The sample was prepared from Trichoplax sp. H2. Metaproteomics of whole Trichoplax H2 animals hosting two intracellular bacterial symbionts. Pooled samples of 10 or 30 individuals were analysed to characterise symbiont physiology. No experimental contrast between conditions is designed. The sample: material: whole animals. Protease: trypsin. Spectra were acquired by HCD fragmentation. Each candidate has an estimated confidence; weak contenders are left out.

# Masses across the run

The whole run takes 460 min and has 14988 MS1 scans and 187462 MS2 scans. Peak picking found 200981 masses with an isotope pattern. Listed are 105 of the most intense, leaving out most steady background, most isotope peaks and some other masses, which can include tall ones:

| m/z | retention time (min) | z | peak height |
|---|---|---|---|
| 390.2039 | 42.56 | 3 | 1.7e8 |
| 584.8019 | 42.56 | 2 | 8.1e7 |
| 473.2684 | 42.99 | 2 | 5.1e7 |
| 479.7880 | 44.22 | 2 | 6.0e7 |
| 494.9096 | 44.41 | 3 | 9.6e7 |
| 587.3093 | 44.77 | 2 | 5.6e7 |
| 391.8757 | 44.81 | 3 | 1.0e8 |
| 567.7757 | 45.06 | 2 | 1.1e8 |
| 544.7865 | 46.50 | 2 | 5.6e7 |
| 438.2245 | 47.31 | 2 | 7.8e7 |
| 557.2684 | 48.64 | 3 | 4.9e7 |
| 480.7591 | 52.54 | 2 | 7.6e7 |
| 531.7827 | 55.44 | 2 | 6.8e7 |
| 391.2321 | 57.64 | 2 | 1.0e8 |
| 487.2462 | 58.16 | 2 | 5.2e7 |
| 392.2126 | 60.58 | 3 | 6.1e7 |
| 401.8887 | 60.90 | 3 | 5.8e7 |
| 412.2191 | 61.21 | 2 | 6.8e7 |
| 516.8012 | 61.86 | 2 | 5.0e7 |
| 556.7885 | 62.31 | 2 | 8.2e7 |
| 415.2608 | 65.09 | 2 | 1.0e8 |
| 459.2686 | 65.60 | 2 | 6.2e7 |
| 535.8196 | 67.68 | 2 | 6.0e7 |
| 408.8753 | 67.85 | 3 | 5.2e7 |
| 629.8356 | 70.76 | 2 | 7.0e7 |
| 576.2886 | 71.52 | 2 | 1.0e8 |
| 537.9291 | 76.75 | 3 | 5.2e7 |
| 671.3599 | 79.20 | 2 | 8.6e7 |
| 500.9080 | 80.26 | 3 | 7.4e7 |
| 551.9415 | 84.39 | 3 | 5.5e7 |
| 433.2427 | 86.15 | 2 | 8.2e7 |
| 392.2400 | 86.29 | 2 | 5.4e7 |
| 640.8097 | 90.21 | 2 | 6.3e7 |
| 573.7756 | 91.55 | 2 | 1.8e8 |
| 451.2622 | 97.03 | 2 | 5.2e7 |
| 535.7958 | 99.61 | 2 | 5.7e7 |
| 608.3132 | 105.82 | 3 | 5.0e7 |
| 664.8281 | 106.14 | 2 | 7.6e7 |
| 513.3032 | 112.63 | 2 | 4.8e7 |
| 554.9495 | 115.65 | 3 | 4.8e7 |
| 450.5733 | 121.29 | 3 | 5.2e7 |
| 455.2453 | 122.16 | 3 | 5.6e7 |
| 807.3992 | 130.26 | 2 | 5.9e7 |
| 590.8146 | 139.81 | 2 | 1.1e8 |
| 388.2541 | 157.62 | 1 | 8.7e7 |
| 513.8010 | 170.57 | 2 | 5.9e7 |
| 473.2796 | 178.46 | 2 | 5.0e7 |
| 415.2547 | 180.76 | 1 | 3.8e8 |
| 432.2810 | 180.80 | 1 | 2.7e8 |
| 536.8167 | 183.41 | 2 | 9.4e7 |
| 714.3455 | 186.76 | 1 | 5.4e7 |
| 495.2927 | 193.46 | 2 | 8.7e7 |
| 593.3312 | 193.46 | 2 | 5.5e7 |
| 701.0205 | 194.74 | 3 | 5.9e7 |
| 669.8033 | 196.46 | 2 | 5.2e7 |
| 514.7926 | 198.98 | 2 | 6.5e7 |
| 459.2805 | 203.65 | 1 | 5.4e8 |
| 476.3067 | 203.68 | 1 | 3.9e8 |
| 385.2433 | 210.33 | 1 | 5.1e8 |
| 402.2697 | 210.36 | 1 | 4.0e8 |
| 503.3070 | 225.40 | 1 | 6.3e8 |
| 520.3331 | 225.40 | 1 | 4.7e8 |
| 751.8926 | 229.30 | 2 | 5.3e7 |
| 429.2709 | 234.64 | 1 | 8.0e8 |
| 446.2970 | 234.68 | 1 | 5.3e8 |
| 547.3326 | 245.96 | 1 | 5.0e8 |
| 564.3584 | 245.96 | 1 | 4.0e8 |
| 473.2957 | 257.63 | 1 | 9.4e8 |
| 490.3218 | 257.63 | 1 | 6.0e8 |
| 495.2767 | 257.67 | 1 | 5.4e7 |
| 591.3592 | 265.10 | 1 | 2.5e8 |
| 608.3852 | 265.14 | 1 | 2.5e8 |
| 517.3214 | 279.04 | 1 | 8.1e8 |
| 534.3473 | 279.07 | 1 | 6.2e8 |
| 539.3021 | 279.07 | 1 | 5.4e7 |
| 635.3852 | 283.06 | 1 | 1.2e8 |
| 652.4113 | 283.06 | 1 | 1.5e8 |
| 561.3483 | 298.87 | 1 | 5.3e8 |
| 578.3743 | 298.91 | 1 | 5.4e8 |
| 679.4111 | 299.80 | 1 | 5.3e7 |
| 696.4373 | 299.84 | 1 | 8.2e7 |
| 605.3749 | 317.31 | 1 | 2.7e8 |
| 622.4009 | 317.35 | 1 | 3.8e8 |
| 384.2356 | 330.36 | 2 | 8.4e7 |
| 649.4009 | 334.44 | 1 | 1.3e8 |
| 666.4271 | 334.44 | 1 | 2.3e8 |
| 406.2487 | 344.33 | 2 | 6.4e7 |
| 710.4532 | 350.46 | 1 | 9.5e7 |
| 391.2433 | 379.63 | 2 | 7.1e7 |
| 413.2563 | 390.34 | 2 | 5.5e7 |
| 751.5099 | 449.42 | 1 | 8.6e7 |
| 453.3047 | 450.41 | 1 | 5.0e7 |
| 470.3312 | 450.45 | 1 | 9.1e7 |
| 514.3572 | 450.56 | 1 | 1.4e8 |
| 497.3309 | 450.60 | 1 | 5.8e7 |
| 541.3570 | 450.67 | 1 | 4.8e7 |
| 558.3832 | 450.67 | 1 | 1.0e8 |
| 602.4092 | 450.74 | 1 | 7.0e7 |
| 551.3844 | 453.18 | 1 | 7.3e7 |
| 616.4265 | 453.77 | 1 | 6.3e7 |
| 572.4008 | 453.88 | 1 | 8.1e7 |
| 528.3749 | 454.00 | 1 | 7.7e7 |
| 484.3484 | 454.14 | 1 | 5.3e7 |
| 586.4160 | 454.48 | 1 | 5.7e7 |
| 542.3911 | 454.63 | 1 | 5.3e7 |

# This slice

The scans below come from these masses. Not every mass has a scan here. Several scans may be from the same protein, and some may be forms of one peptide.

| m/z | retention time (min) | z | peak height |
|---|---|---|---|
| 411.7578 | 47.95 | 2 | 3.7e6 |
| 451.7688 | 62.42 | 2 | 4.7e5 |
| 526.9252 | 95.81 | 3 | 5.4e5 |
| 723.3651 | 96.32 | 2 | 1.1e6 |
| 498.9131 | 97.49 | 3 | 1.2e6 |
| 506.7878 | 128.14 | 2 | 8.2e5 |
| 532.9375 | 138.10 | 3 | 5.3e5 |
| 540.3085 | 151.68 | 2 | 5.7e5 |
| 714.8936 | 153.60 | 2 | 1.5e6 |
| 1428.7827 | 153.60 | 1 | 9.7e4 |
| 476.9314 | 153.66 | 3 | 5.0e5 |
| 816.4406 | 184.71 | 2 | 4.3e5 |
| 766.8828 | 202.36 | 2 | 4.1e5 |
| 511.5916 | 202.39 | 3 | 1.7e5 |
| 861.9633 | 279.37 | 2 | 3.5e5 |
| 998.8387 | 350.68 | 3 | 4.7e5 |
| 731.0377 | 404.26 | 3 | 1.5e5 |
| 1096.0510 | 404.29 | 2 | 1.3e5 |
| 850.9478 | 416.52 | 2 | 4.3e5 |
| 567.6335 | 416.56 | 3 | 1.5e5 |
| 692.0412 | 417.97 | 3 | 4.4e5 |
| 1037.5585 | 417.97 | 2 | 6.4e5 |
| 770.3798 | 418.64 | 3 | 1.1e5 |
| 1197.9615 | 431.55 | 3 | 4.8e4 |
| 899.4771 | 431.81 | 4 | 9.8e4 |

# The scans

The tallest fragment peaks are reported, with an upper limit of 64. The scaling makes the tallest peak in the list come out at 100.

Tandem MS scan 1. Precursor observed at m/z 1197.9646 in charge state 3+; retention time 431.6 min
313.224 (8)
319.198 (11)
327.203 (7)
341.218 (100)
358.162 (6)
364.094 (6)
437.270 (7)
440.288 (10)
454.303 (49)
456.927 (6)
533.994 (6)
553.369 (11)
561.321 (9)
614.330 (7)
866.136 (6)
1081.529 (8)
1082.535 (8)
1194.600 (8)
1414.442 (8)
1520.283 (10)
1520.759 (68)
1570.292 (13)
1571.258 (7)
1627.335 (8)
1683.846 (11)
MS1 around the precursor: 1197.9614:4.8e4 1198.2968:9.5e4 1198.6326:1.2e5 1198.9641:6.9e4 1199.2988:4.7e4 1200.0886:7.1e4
Sequences that fit: {"NLLLVPIAFTSDHIETLYELDIEYIDELATK": "60%"}
From: Ferrochelatase (TRIADDRAFT_50124, B3RU18, Trichoplax adhaerens), if the peptide is right
Fragment assignments: 319.20 = y3; 561.32 = y5; 1081.53 = y9; 1520.28 = y26^2; 341.22 = b3; 454.30 = b4; 553.37 = b5; 437.27 = b4-NH3; 313.22 = a3; 358.16 = int(ELD); 1082.54 = y9 13C

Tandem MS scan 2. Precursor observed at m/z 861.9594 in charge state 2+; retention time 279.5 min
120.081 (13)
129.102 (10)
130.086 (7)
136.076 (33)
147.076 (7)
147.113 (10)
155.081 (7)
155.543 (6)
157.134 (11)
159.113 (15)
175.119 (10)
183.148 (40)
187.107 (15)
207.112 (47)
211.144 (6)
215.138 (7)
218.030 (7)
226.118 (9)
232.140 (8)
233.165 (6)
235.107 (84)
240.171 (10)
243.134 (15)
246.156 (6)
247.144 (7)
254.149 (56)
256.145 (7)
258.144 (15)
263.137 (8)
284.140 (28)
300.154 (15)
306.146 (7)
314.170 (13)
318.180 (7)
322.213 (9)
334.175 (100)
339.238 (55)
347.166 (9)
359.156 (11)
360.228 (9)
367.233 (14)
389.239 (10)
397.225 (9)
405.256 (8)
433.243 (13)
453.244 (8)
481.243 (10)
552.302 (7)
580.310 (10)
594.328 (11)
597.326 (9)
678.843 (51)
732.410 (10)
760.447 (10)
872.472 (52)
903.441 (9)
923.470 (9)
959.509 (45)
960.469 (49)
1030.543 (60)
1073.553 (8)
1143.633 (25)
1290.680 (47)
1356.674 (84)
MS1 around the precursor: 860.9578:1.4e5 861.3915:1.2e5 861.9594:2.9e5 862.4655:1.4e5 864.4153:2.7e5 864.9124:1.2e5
Sequences that fit: {"VGPLPWLGPQTDDSIK": "90%"}
From: Ferrochelatase (TRIADDRAFT_50124, B3RU18, Trichoplax adhaerens)
Fragment assignments: 147.11 = y1; 903.44 = y8; 960.47 = y9; 1073.55 = y10; 1356.67 = y12; 678.84 = y12^2; 254.15 = b3; 367.23 = b4; 130.09 = y1-NH3; 129.10 = a2; 339.24 = a4; 397.23 = int(LPW)

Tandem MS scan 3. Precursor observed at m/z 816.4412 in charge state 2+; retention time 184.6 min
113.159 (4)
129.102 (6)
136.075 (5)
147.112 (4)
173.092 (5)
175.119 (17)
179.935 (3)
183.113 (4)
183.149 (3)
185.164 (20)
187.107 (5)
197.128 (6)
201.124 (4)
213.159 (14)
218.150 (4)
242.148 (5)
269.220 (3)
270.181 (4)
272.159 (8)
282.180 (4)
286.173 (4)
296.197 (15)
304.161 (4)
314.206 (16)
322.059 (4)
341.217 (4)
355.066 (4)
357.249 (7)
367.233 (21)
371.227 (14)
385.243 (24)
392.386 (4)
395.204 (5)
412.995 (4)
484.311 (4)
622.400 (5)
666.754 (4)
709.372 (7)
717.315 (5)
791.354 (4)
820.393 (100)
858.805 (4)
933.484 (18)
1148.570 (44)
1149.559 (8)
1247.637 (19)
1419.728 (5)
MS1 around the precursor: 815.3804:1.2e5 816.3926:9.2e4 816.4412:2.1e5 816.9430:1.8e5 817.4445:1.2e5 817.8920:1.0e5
Sequences that fit: {"VLTAVSQLPQEAGYR": "99%"}
From: NADH dehydrogenase [ubiquinone] 1 alpha subcomplex subunit 5 (TRIADDRAFT_56939, B3RWZ5, Trichoplax adhaerens)
Fragment assignments: 175.12 = y1; 395.20 = y3; 820.39 = y7; 933.48 = y8; 1148.57 = y10; 1247.64 = y11; 1419.73 = y13; 213.16 = b2; 314.21 = b3; 385.24 = b4; 484.31 = b5; 296.20 = b3-H2O; 367.23 = b4-H2O; 185.16 = a2; 357.25 = a4; 173.09 = int(TA); 187.11 = int(VS); 242.15 = int(QL); 272.16 = int(TAV); 136.08 = Imm-Y

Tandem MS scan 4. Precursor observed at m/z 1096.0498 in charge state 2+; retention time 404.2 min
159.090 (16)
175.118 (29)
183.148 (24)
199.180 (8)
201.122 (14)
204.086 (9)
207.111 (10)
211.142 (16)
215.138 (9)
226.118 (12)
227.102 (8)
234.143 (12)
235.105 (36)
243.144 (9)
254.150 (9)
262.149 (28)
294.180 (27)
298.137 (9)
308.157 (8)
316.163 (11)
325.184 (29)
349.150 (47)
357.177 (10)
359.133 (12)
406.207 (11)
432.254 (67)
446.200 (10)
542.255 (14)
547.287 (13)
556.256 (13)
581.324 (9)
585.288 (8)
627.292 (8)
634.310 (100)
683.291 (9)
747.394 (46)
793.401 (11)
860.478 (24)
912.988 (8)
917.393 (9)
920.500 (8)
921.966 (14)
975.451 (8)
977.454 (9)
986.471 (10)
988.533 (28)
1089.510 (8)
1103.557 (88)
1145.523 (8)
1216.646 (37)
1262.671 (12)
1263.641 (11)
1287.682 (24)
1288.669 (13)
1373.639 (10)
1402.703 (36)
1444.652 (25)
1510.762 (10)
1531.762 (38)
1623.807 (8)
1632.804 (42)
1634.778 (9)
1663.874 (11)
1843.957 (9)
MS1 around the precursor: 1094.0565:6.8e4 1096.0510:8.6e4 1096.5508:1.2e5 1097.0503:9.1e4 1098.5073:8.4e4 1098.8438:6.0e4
Sequences that fit: {"YANPLTEDAIDQIISDGISR": "99%"}
From: Ferrochelatase (TRIADDRAFT_50124, B3RU18, Trichoplax adhaerens)
Fragment assignments: 175.12 = y1; 262.15 = y2; 432.25 = y4; 547.29 = y5; 634.31 = y6; 747.39 = y7; 860.48 = y8; 988.53 = y9; 1103.56 = y10; 1216.65 = y11; 1287.68 = y12; 1402.70 = y13; 1531.76 = y14; 1632.80 = y15; 921.97 = y17^2; 235.11 = b2; 349.15 = b3; 446.20 = b4; 975.45 = b9; 542.26 = b5-NH3; 207.11 = a2; 183.15 = int(PL-CO); 201.12 = int(IS); 211.14 = int(PL); 215.14 = int(LT); 325.18 = int(NPL); 357.18 = int(IDQ); 556.26 = int(PLTED); 627.29 = int(PLTEDA)

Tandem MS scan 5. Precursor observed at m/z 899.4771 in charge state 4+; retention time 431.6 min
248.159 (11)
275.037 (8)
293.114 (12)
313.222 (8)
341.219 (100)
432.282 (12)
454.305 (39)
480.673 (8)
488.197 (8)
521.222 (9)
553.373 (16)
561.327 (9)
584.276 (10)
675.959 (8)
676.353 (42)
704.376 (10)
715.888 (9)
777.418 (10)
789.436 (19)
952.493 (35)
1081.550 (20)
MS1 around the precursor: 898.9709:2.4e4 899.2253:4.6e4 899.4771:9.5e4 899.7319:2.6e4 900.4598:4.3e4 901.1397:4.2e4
Sequences that fit: {"NLLLVPIAFTSDHIETLYELDIEYIDELATK via the M+3 peak": "90%"}
From: Ferrochelatase (TRIADDRAFT_50124, B3RU18, Trichoplax adhaerens)
Fragment assignments: 248.16 = y2; 432.28 = y4; 561.33 = y5; 676.35 = y6; 789.44 = y7; 952.49 = y8; 1081.55 = y9; 341.22 = b3; 454.31 = b4; 553.37 = b5; 313.22 = a3; 293.11 = int(YE); 521.22 = int(YELD)

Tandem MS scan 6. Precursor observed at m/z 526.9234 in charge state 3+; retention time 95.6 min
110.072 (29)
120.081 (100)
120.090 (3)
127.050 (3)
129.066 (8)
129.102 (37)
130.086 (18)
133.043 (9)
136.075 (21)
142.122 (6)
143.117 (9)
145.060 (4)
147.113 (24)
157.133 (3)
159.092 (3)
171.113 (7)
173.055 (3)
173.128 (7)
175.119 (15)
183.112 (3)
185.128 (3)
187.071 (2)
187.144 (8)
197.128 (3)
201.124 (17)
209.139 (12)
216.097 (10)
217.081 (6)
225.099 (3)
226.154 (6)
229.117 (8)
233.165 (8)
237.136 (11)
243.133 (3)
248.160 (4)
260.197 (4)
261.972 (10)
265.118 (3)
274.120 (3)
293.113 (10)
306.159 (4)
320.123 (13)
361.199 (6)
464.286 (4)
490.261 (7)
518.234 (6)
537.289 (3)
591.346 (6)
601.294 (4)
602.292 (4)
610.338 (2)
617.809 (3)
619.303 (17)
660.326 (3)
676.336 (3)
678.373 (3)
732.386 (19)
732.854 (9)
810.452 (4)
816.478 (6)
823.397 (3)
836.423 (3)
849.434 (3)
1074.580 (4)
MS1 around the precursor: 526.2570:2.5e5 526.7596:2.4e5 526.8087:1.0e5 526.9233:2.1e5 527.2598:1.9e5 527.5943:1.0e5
Sequences that fit: none found

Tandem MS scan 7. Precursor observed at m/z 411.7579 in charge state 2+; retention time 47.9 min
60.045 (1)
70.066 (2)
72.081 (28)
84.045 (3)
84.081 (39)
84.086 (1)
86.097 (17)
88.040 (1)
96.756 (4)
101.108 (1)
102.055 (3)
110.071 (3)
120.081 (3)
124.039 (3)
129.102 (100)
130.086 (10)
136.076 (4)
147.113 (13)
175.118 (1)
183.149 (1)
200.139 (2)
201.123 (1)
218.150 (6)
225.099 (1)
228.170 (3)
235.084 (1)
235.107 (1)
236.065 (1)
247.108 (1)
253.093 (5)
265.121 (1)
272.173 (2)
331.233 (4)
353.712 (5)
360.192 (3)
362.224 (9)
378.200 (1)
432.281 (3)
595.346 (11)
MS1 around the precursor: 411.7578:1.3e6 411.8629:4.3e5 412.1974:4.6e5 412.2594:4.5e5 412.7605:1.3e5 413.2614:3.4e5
Sequences that fit: no peptide assigned

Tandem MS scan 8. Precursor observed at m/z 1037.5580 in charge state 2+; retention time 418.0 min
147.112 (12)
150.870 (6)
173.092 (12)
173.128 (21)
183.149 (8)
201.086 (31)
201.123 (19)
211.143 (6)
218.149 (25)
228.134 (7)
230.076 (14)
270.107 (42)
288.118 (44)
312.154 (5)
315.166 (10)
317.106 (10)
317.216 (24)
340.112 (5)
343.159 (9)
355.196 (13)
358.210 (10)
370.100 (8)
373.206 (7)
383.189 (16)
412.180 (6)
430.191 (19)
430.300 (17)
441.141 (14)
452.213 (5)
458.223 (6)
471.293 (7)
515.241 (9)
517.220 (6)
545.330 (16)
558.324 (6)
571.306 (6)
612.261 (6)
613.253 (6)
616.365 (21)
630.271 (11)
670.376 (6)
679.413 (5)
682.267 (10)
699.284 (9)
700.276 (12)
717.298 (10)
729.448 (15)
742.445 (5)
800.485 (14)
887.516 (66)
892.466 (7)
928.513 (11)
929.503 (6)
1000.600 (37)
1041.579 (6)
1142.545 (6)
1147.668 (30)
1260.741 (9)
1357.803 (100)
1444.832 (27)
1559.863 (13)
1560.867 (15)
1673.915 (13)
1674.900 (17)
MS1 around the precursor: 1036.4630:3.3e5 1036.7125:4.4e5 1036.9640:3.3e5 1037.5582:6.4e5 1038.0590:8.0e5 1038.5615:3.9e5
Sequences that fit: {"AESLNDSPLFISALADIVAK": "99%"}
From: Ferrochelatase (TRIADDRAFT_50124, B3RU18, Trichoplax adhaerens)
Fragment assignments: 147.11 = y1; 218.15 = y2; 317.22 = y3; 430.30 = y4; 545.33 = y5; 616.37 = y6; 729.45 = y7; 800.49 = y8; 887.52 = y9; 1000.60 = y10; 1147.67 = y11; 1260.74 = y12; 1357.80 = y13; 1444.83 = y14; 1559.86 = y15; 1673.92 = y16; 201.09 = b2; 288.12 = b3; 515.24 = b5; 630.27 = b6; 717.30 = b7; 201.12 = y2-NH3; 928.51 = y18-H2O^2; 270.11 = b3-H2O; 383.19 = b4-H2O; 612.26 = b6-H2O; 700.28 = b7-NH3; 173.09 = a2; 183.15 = int(PL-CO); 211.14 = int(PL); 228.13 = int(LN); 230.08 = int(ND); 315.17 = int(SLN); 317.11 = int(NDS); 343.16 = int(LND); 358.21 = int(PLF); 430.19 = int(SLND); 471.29 = int(PLFI); 558.32 = int(PLFIS); 1560.87 = y15 13C

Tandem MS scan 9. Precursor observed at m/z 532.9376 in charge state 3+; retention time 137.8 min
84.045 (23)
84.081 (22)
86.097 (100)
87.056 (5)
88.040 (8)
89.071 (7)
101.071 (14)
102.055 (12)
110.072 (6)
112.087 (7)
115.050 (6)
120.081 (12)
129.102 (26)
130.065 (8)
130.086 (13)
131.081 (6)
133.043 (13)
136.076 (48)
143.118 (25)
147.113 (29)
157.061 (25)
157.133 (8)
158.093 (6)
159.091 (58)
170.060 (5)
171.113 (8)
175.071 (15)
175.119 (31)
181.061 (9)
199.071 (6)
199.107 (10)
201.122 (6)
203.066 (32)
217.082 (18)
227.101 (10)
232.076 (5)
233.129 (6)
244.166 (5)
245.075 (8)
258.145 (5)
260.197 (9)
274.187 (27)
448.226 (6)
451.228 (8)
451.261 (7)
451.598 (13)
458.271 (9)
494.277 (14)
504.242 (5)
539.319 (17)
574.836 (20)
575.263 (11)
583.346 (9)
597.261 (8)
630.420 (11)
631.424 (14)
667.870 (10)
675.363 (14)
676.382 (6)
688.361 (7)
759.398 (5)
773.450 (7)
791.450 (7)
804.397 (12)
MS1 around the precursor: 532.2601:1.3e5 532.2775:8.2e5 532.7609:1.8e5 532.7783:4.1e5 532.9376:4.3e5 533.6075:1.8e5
Sequences that fit: {"AVSHSDIQALADDVR": "99%"}
From: Ras-related protein Rab-24 (TRIADDRAFT_28357, B3S2W3, Trichoplax adhaerens)
Fragment assignments: 175.12 = y1; 274.19 = y2; 504.24 = y4; 688.36 = y6; 759.40 = y7; 171.11 = b2; 258.15 = b3; 597.26 = b6; 158.09 = y1-NH3; 143.12 = a2; 84.05 = Imm-Q-NH3; 86.10 = Imm-L/I; 88.04 = Imm-D; 101.07 = Imm-Q; 110.07 = Imm-H; 112.09 = Imm-R-NH3

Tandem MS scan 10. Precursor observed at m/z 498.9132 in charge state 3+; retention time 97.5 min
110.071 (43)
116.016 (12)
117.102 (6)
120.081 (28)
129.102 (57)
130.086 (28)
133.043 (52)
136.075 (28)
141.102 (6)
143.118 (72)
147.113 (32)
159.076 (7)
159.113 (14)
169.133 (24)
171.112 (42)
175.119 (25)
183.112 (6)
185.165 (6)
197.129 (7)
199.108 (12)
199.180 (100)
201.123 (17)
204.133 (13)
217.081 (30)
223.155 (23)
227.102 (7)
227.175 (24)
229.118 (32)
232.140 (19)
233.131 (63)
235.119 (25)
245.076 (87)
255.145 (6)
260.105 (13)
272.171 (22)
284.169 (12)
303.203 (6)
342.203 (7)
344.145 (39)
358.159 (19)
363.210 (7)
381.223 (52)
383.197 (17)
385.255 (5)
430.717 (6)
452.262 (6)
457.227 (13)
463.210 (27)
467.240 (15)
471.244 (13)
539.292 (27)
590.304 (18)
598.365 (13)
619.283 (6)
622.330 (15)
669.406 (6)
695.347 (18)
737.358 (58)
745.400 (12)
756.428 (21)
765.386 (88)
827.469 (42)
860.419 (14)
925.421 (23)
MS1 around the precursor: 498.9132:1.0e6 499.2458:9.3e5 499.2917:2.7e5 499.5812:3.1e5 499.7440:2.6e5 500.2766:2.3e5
Sequences that fit: {"ILDEVC[+57.0215]PESAPHK": "99%"}
From: Ferrochelatase (TRIADDRAFT_50124, B3RU18, Trichoplax adhaerens)
Fragment assignments: 147.11 = y1; 284.17 = y2; 381.22 = y3; 452.26 = y4; 539.29 = y5; 765.39 = y7; 383.20 = y7^2; 925.42 = y8; 463.21 = y8^2; 227.18 = b2; 342.20 = b3; 471.24 = b4; 129.10 = y1-H2O; 130.09 = y1-NH3; 363.21 = y3-H2O; 199.18 = a2; 344.15 = int(DEV); 358.16 = int(LDE); 457.23 = int(LDEV); 619.28 = int(PESAPH); 110.07 = Imm-H; 133.04 = Imm-C(cam)
Apparently also in the isolation window: AVASANVLPR/2 at m/z 499.29, with 171.11 = b2; 175.12 = y1; 272.17 = y2; 385.26 = y3; 598.37 = y5; 669.41 = y6; 827.47 = y8

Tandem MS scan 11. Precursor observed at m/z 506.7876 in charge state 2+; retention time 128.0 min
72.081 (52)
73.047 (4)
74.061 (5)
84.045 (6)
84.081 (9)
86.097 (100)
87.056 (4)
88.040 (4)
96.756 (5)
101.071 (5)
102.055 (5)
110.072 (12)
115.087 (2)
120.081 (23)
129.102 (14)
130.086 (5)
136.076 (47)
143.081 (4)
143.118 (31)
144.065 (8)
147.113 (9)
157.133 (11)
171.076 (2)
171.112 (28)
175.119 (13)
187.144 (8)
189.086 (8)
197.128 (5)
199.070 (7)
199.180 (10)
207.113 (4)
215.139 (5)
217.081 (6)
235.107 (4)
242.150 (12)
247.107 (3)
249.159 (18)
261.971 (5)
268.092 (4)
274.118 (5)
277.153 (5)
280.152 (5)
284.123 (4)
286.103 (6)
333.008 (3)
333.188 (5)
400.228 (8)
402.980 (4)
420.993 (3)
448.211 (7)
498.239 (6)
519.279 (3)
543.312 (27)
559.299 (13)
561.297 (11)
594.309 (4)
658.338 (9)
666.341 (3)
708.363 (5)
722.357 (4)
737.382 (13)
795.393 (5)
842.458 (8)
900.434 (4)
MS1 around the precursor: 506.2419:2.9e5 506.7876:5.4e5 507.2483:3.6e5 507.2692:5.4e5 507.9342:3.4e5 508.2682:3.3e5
Sequences that fit: {"VAAIDPDAIK": "99%"}
From: Cytochrome P450 (TRIADDRAFT_53196, B3RNK3, Trichoplax adhaerens)
Fragment assignments: 147.11 = y1; 543.31 = y5; 658.34 = y6; 842.46 = y8; 171.11 = b2; 242.15 = b3; 129.10 = y1-H2O; 130.09 = y1-NH3; 143.12 = a2; 115.09 = int(AA-CO); 143.08 = int(AA); 284.12 = int(PDA); 72.08 = Imm-V; 84.08 = Imm-K-NH3; 86.10 = Imm-L/I; 88.04 = Imm-D

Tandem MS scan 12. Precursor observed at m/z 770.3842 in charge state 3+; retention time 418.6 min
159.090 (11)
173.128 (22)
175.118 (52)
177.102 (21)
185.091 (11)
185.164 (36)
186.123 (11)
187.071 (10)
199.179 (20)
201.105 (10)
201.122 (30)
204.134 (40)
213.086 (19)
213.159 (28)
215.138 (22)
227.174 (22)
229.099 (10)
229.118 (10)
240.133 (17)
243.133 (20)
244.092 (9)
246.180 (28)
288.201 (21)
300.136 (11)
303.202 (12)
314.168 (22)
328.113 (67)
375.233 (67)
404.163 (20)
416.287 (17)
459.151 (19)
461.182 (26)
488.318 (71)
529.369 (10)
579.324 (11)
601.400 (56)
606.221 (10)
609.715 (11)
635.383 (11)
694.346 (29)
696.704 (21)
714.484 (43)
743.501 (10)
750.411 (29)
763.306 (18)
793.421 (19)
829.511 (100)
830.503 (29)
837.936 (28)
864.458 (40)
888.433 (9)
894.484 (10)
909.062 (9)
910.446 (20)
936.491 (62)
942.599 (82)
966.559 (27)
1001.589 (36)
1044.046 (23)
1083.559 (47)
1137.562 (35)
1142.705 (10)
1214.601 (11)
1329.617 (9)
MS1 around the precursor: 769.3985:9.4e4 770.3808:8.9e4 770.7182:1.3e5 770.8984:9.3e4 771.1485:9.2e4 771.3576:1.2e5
Sequences that fit: {"M[+15.9949]SQNTNADSDSSLLDILLSLR": "99%"}
From: Cytochrome P450 (TRIADDRAFT_53196, B3RNK3, Trichoplax adhaerens)
Fragment assignments: 175.12 = y1; 288.20 = y2; 375.23 = y3; 488.32 = y4; 601.40 = y5; 714.48 = y6; 829.51 = y7; 942.60 = y8; 1142.71 = y10; 763.31 = b7

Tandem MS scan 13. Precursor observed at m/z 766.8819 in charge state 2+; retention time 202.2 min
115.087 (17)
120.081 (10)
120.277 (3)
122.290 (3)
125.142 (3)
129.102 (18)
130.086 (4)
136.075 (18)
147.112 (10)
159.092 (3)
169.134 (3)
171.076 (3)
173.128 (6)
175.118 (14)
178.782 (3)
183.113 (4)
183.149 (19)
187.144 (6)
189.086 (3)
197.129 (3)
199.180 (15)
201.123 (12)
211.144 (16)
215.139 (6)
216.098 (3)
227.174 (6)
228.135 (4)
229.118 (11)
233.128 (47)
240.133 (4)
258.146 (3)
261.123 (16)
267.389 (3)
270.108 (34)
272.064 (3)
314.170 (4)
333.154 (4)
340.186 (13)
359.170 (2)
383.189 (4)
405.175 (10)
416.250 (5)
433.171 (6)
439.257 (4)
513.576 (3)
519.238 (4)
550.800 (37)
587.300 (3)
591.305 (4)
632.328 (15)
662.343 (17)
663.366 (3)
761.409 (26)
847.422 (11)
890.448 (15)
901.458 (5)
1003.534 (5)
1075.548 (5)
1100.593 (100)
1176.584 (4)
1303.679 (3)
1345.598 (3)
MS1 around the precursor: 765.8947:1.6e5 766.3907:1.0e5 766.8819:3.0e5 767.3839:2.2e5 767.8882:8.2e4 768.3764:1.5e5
Sequences that fit: {"GDPYPLEVASTVER": "99%"}
From: Ferrochelatase (TRIADDRAFT_50124, B3RU18, Trichoplax adhaerens)
Fragment assignments: 175.12 = y1; 591.31 = y5; 662.34 = y6; 761.41 = y7; 890.45 = y8; 1003.53 = y9; 1100.59 = y10; 550.80 = y10^2; 632.33 = y11^2; 270.11 = b3; 433.17 = b4; 405.18 = a4; 171.08 = int(ST-H2O); 173.13 = int(TV-CO); 183.11 = int(TV-H2O); 183.15 = int(PL-CO); 189.09 = int(ST); 201.12 = int(TV); 211.14 = int(PL); 229.12 = int(EV); 233.13 = int(PY-CO); 261.12 = int(PY); 340.19 = int(PLE); 136.08 = Imm-Y

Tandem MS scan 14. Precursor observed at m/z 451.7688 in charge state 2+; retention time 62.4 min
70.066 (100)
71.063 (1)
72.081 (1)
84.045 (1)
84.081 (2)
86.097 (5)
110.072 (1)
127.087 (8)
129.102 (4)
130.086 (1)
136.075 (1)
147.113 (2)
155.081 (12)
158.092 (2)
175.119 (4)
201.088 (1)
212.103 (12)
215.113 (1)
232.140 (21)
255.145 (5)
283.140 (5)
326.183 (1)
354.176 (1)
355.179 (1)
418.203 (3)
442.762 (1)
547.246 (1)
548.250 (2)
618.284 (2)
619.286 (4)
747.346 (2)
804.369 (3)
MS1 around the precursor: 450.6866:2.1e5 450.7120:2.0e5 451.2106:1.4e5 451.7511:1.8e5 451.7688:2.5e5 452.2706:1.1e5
Sequences that fit: {"QQALTTIK": "60%"}
From: Cytochrome P450 (TRIADDRAFT_53196, B3RNK3, Trichoplax adhaerens), if the peptide is right
Fragment assignments: 147.11 = y1; 129.10 = y1-H2O; 130.09 = y1-NH3; 442.76 = prec-H2O^2; 84.05 = Imm-Q-NH3; 84.08 = Imm-K-NH3; 86.10 = Imm-L/I

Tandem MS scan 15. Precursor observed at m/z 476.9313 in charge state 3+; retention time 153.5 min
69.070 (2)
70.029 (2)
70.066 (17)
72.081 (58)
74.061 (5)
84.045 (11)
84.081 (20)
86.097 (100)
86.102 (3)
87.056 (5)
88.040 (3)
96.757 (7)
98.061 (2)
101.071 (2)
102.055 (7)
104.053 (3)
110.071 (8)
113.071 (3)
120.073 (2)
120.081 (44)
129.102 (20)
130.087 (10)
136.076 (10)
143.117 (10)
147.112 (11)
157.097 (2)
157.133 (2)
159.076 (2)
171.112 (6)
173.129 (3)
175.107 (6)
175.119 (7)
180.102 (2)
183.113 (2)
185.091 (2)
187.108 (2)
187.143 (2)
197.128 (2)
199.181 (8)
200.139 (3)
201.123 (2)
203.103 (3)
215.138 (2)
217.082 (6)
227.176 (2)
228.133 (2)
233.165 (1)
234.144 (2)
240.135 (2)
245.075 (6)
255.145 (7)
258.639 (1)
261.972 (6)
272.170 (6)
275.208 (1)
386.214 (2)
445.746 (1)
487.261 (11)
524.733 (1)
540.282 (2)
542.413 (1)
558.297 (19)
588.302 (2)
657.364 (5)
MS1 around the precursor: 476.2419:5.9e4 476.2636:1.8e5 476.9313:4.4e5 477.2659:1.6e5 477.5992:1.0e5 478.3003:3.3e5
Sequences that fit: {"TTNLTGLAVATNPR": "99%"}
From: NADH dehydrogenase [ubiquinone] 1 alpha subcomplex subunit 5 (TRIADDRAFT_56939, B3RWZ5, Trichoplax adhaerens)
Fragment assignments: 175.12 = y1; 272.17 = y2; 386.21 = y3; 487.26 = y4; 558.30 = y5; 657.36 = y6; 203.10 = b2; 588.30 = b6; 255.15 = y2-NH3; 540.28 = y5-H2O; 185.09 = b2-H2O; 74.06 = a1; 175.11 = a2; 143.12 = int(GL-CO); 159.08 = int(TG); 171.11 = int(GL); 187.14 = int(LT-CO); 197.13 = int(LT-H2O); 200.14 = int(NL-CO); 215.14 = int(LT); 228.13 = int(NL); 70.07 = Imm-P; 72.08 = Imm-V; 86.10 = Imm-L/I; 87.06 = Imm-N

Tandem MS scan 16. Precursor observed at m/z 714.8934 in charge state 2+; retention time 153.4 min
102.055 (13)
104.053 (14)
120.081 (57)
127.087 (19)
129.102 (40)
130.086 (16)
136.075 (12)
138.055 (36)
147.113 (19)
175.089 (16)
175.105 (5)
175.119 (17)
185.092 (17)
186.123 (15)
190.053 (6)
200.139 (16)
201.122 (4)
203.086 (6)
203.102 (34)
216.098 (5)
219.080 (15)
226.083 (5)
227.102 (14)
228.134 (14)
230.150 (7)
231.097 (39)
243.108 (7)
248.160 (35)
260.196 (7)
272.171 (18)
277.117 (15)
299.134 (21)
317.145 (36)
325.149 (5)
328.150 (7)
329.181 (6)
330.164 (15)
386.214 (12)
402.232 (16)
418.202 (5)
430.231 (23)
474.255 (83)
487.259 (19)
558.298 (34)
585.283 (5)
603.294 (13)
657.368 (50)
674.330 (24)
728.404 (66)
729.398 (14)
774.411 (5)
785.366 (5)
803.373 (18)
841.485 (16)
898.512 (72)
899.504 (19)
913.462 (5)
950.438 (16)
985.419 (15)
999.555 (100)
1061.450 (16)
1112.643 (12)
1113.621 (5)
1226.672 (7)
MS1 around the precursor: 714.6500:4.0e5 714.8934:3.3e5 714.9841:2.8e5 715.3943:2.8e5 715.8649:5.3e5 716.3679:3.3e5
Same neutral mass as scan 15, at another charge and at about the same time. The peaks in common include that scan's b2, y1, y2, y3, y4, y5 and y6.
Sequences that fit: {"TTNLTGLAVATNPR": "99%"}
From: NADH dehydrogenase [ubiquinone] 1 alpha subcomplex subunit 5 (TRIADDRAFT_56939, B3RWZ5, Trichoplax adhaerens)
Fragment assignments: 175.12 = y1; 272.17 = y2; 386.21 = y3; 487.26 = y4; 558.30 = y5; 657.37 = y6; 728.40 = y7; 841.49 = y8; 898.51 = y9; 999.56 = y10; 1112.64 = y11; 1226.67 = y12; 203.10 = b2; 317.15 = b3; 430.23 = b4; 185.09 = b2-H2O; 299.13 = b3-H2O; 175.11 = a2; 402.23 = a4; 200.14 = int(NL-CO); 216.10 = int(TN); 228.13 = int(NL); 329.18 = int(TNL)
Apparently also in the isolation window: AM[+15.9949]NQEKDLDMFEAEPETK/3 at m/z 714.65, with 147.11 = y1; 219.08 = b2; 248.16 = y2; 474.26 = y4; 603.29 = y5; 674.33 = y6; 803.37 = y7; 950.44 = y8; 1061.45 = b9

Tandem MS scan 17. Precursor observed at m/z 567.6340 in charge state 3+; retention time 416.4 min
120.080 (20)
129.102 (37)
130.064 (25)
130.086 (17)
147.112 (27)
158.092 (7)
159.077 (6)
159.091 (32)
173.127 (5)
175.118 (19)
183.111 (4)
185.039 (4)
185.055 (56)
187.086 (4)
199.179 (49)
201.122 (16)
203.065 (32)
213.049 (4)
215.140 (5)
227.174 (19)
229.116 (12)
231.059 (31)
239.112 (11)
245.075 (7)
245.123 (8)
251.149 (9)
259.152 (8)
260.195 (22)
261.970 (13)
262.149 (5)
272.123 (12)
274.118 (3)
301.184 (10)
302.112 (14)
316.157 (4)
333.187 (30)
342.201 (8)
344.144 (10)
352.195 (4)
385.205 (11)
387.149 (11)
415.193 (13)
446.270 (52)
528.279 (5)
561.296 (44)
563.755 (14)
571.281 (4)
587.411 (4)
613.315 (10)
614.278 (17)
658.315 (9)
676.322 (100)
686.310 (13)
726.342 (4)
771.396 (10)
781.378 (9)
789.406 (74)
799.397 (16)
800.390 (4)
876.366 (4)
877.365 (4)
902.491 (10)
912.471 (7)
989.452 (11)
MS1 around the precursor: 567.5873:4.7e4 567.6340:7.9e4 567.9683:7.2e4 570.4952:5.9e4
Sequences that fit: {"LLDGVDWLIDDIASR": "99%"}
From: ADP-ribosylation factor-like protein 2 (TRIADDRAFT_63594, B3RKL6, Trichoplax adhaerens)
Fragment assignments: 175.12 = y1; 262.15 = y2; 333.19 = y3; 446.27 = y4; 561.30 = y5; 676.32 = y6; 789.41 = y7; 902.49 = y8; 227.17 = b2; 342.20 = b3; 613.32 = b6; 799.40 = b7; 912.47 = b8; 158.09 = y1-NH3; 245.12 = y2-NH3; 316.16 = y3-NH3; 658.32 = y6-H2O; 771.40 = y7-H2O; 781.38 = b7-H2O; 199.18 = a2; 159.08 = int(AS); 201.12 = int(LD-CO); 203.07 = int(DD-CO); 229.12 = int(LD); 231.06 = int(DD); 272.12 = int(DGV); 274.12 = int(DW-CO); 302.11 = int(DW); 344.14 = int(IDD); 385.21 = int(LDGV); 387.15 = int(DGVD); 415.19 = int(DWL); 528.28 = int(DWLI); 159.09 = Imm-W

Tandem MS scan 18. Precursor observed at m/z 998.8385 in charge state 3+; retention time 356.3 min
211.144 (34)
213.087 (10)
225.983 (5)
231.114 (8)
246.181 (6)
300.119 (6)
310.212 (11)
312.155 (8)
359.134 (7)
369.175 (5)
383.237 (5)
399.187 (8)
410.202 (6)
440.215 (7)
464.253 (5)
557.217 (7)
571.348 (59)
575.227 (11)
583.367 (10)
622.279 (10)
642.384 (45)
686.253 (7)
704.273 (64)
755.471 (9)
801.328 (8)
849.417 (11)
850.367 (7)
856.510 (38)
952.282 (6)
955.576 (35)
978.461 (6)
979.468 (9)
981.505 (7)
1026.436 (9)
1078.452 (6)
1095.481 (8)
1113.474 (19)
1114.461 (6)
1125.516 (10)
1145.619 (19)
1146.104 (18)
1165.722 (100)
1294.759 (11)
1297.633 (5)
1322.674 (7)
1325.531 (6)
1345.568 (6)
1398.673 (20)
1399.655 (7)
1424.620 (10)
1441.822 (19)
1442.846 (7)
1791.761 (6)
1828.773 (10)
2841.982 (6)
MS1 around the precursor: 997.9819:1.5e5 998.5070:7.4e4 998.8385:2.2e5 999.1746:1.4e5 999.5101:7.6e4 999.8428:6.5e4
Sequences that fit: no reliable match

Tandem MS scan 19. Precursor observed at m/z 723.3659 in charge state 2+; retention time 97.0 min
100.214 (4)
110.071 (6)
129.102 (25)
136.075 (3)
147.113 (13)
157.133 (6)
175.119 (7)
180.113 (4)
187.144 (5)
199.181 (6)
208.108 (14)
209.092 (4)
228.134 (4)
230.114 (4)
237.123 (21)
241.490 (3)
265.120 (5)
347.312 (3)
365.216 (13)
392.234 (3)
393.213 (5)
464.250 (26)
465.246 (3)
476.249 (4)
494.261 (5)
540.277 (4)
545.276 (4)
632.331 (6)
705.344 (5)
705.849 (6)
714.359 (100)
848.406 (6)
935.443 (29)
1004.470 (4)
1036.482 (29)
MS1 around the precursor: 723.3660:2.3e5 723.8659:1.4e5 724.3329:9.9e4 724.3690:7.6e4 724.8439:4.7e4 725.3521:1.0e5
Sequences that fit: no peptide assigned

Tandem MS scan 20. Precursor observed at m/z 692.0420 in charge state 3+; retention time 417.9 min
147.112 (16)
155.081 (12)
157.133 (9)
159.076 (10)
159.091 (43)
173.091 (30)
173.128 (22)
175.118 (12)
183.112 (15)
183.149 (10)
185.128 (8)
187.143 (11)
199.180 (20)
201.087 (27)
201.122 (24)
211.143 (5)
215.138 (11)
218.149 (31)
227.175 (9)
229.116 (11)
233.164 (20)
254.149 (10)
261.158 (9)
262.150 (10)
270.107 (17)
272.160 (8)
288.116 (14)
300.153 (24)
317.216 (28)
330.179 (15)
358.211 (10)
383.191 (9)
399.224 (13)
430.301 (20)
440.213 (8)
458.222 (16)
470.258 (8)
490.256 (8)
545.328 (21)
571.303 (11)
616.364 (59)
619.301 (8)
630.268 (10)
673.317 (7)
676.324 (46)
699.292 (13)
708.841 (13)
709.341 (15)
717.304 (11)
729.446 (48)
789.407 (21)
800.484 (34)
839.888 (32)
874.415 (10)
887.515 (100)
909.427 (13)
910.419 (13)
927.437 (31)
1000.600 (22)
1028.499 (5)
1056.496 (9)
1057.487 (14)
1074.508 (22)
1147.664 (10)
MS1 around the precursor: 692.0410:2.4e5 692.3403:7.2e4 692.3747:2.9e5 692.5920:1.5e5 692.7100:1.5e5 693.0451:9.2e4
Same neutral mass as scan 8, at another charge and at about the same time. Recurring here: that scan's y4, y5, y6, y7, y8, y9, y10 and y11.
Sequences that fit: {"AESLNDSPLFISALADIVAK": "99%"}
From: Ferrochelatase (TRIADDRAFT_50124, B3RU18, Trichoplax adhaerens)
Fragment assignments: 147.11 = y1; 218.15 = y2; 317.22 = y3; 430.30 = y4; 545.33 = y5; 616.36 = y6; 729.45 = y7; 800.48 = y8; 887.52 = y9; 1000.60 = y10; 1147.66 = y11; 201.09 = b2; 288.12 = b3; 630.27 = b6; 717.30 = b7; 927.44 = b9; 1074.51 = b10; 201.12 = y2-NH3; 270.11 = b3-H2O; 383.19 = b4-H2O; 699.29 = b7-H2O; 909.43 = b9-H2O; 910.42 = b9-NH3; 1056.50 = b10-H2O; 1057.49 = b10-NH3; 173.09 = a2; 157.13 = int(AL-CO); 159.08 = int(SA); 183.15 = int(PL-CO); 185.13 = int(AL); 211.14 = int(PL); 229.12 = int(DI); 233.16 = int(LF-CO); 254.15 = int(ISA-H2O); 261.16 = int(LF); 272.16 = int(ISA); 300.15 = int(LAD); 358.21 = int(PLF); 399.22 = int(ADIV)

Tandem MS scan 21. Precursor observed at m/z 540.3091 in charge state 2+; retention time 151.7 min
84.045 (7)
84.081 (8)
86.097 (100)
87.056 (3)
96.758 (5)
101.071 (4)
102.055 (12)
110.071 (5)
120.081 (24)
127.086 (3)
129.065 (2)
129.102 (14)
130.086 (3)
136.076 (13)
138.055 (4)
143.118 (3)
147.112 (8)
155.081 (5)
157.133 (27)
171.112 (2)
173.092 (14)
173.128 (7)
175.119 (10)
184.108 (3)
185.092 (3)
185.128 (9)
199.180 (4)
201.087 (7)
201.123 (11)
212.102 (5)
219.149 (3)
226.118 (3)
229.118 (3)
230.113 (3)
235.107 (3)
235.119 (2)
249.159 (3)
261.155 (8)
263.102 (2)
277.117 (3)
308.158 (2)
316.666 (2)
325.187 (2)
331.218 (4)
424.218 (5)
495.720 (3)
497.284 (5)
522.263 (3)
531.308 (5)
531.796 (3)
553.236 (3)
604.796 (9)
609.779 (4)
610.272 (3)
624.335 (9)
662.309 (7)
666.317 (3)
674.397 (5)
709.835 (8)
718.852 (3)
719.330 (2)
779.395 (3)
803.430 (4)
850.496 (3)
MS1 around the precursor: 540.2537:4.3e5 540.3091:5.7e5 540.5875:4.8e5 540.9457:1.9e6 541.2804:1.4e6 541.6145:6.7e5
Sequences that fit: {"QTLISLYNK": "99%"}
From: NADH dehydrogenase [ubiquinone] 1 alpha subcomplex subunit 5 (TRIADDRAFT_56939, B3RWZ5, Trichoplax adhaerens)
Fragment assignments: 147.11 = y1; 261.16 = y2; 424.22 = y3; 624.34 = y5; 850.50 = y7; 230.11 = b2; 129.10 = y1-H2O; 130.09 = y1-NH3; 212.10 = b2-H2O; 325.19 = b3-H2O; 101.07 = a1; 531.80 = prec-NH3^2; 84.05 = Imm-Q-NH3; 84.08 = Imm-K-NH3; 86.10 = Imm-L/I; 87.06 = Imm-N; 136.08 = Imm-Y

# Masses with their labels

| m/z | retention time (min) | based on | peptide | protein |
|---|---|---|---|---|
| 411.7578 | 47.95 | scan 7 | not assigned | - |
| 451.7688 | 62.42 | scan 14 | QQALTTIK (uncertain) | Cytochrome P450 (B3RNK3), if the peptide is right |
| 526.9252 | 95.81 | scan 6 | not assigned | - |
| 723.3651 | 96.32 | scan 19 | not assigned | - |
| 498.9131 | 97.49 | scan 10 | ILDEVC[+57.0215]PESAPHK | Ferrochelatase (B3RU18) |
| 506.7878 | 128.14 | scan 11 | VAAIDPDAIK | Cytochrome P450 (B3RNK3) |
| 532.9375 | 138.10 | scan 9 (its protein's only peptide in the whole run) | AVSHSDIQALADDVR | Ras-related protein Rab-24 (B3S2W3) (rests on one peptide) |
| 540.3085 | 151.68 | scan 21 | QTLISLYNK | NADH dehydrogenase [ubiquinone] 1 alpha subcomplex subunit 5 (B3RWZ5) |
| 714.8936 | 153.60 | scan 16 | TTNLTGLAVATNPR | NADH dehydrogenase [ubiquinone] 1 alpha subcomplex subunit 5 (B3RWZ5) |
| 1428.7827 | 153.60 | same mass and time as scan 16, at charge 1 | TTNLTGLAVATNPR | NADH dehydrogenase [ubiquinone] 1 alpha subcomplex subunit 5 (B3RWZ5) |
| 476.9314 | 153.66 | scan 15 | TTNLTGLAVATNPR | NADH dehydrogenase [ubiquinone] 1 alpha subcomplex subunit 5 (B3RWZ5) |
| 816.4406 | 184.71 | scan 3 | VLTAVSQLPQEAGYR | NADH dehydrogenase [ubiquinone] 1 alpha subcomplex subunit 5 (B3RWZ5) |
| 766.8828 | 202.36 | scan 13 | GDPYPLEVASTVER | Ferrochelatase (B3RU18) |
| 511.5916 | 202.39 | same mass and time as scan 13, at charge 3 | GDPYPLEVASTVER | Ferrochelatase (B3RU18) |
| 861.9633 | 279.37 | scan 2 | VGPLPWLGPQTDDSIK | Ferrochelatase (B3RU18) |
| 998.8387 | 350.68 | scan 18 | not assigned | - |
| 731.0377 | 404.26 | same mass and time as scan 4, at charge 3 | YANPLTEDAIDQIISDGISR | Ferrochelatase (B3RU18) |
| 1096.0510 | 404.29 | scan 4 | YANPLTEDAIDQIISDGISR | Ferrochelatase (B3RU18) |
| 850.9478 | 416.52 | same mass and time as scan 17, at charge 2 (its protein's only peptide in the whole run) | LLDGVDWLIDDIASR | ADP-ribosylation factor-like protein 2 (B3RKL6) (rests on one peptide) |
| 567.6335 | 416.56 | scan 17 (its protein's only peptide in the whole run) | LLDGVDWLIDDIASR | ADP-ribosylation factor-like protein 2 (B3RKL6) (rests on one peptide) |
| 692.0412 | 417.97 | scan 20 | AESLNDSPLFISALADIVAK | Ferrochelatase (B3RU18) |
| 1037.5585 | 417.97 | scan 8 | AESLNDSPLFISALADIVAK | Ferrochelatase (B3RU18) |
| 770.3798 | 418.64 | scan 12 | M[+15.9949]SQNTNADSDSSLLDILLSLR | Cytochrome P450 (B3RNK3) |
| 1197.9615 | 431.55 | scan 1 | NLLLVPIAFTSDHIETLYELDIEYIDELATK (uncertain) | Ferrochelatase (B3RU18), if the peptide is right |
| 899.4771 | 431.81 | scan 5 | NLLLVPIAFTSDHIETLYELDIEYIDELATK via the M+3 peak | Ferrochelatase (B3RU18) |

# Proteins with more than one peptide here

- Scans 2, 4, 5, 8, 10, 13 and 20: 6 peptides of Ferrochelatase (TRIADDRAFT_50124, B3RU18, Trichoplax adhaerens). These scans cover residues 75-87, 94-113, 200-213, 232-247, 256-286 and 295-314 of its 353 residues. Scan 1 may belong here too.
- Scans 3, 15, 16 and 21: 3 peptides of NADH dehydrogenase [ubiquinone] 1 alpha subcomplex subunit 5 (TRIADDRAFT_56939, B3RWZ5, Trichoplax adhaerens). These scans cover residues 8-45 of its 115 residues.
- Scans 11 and 12: 2 peptides of Cytochrome P450 (TRIADDRAFT_53196, B3RNK3, Trichoplax adhaerens). These scans cover residues 84-93 and 264-284 of its 497 residues. Scan 14 may belong here too.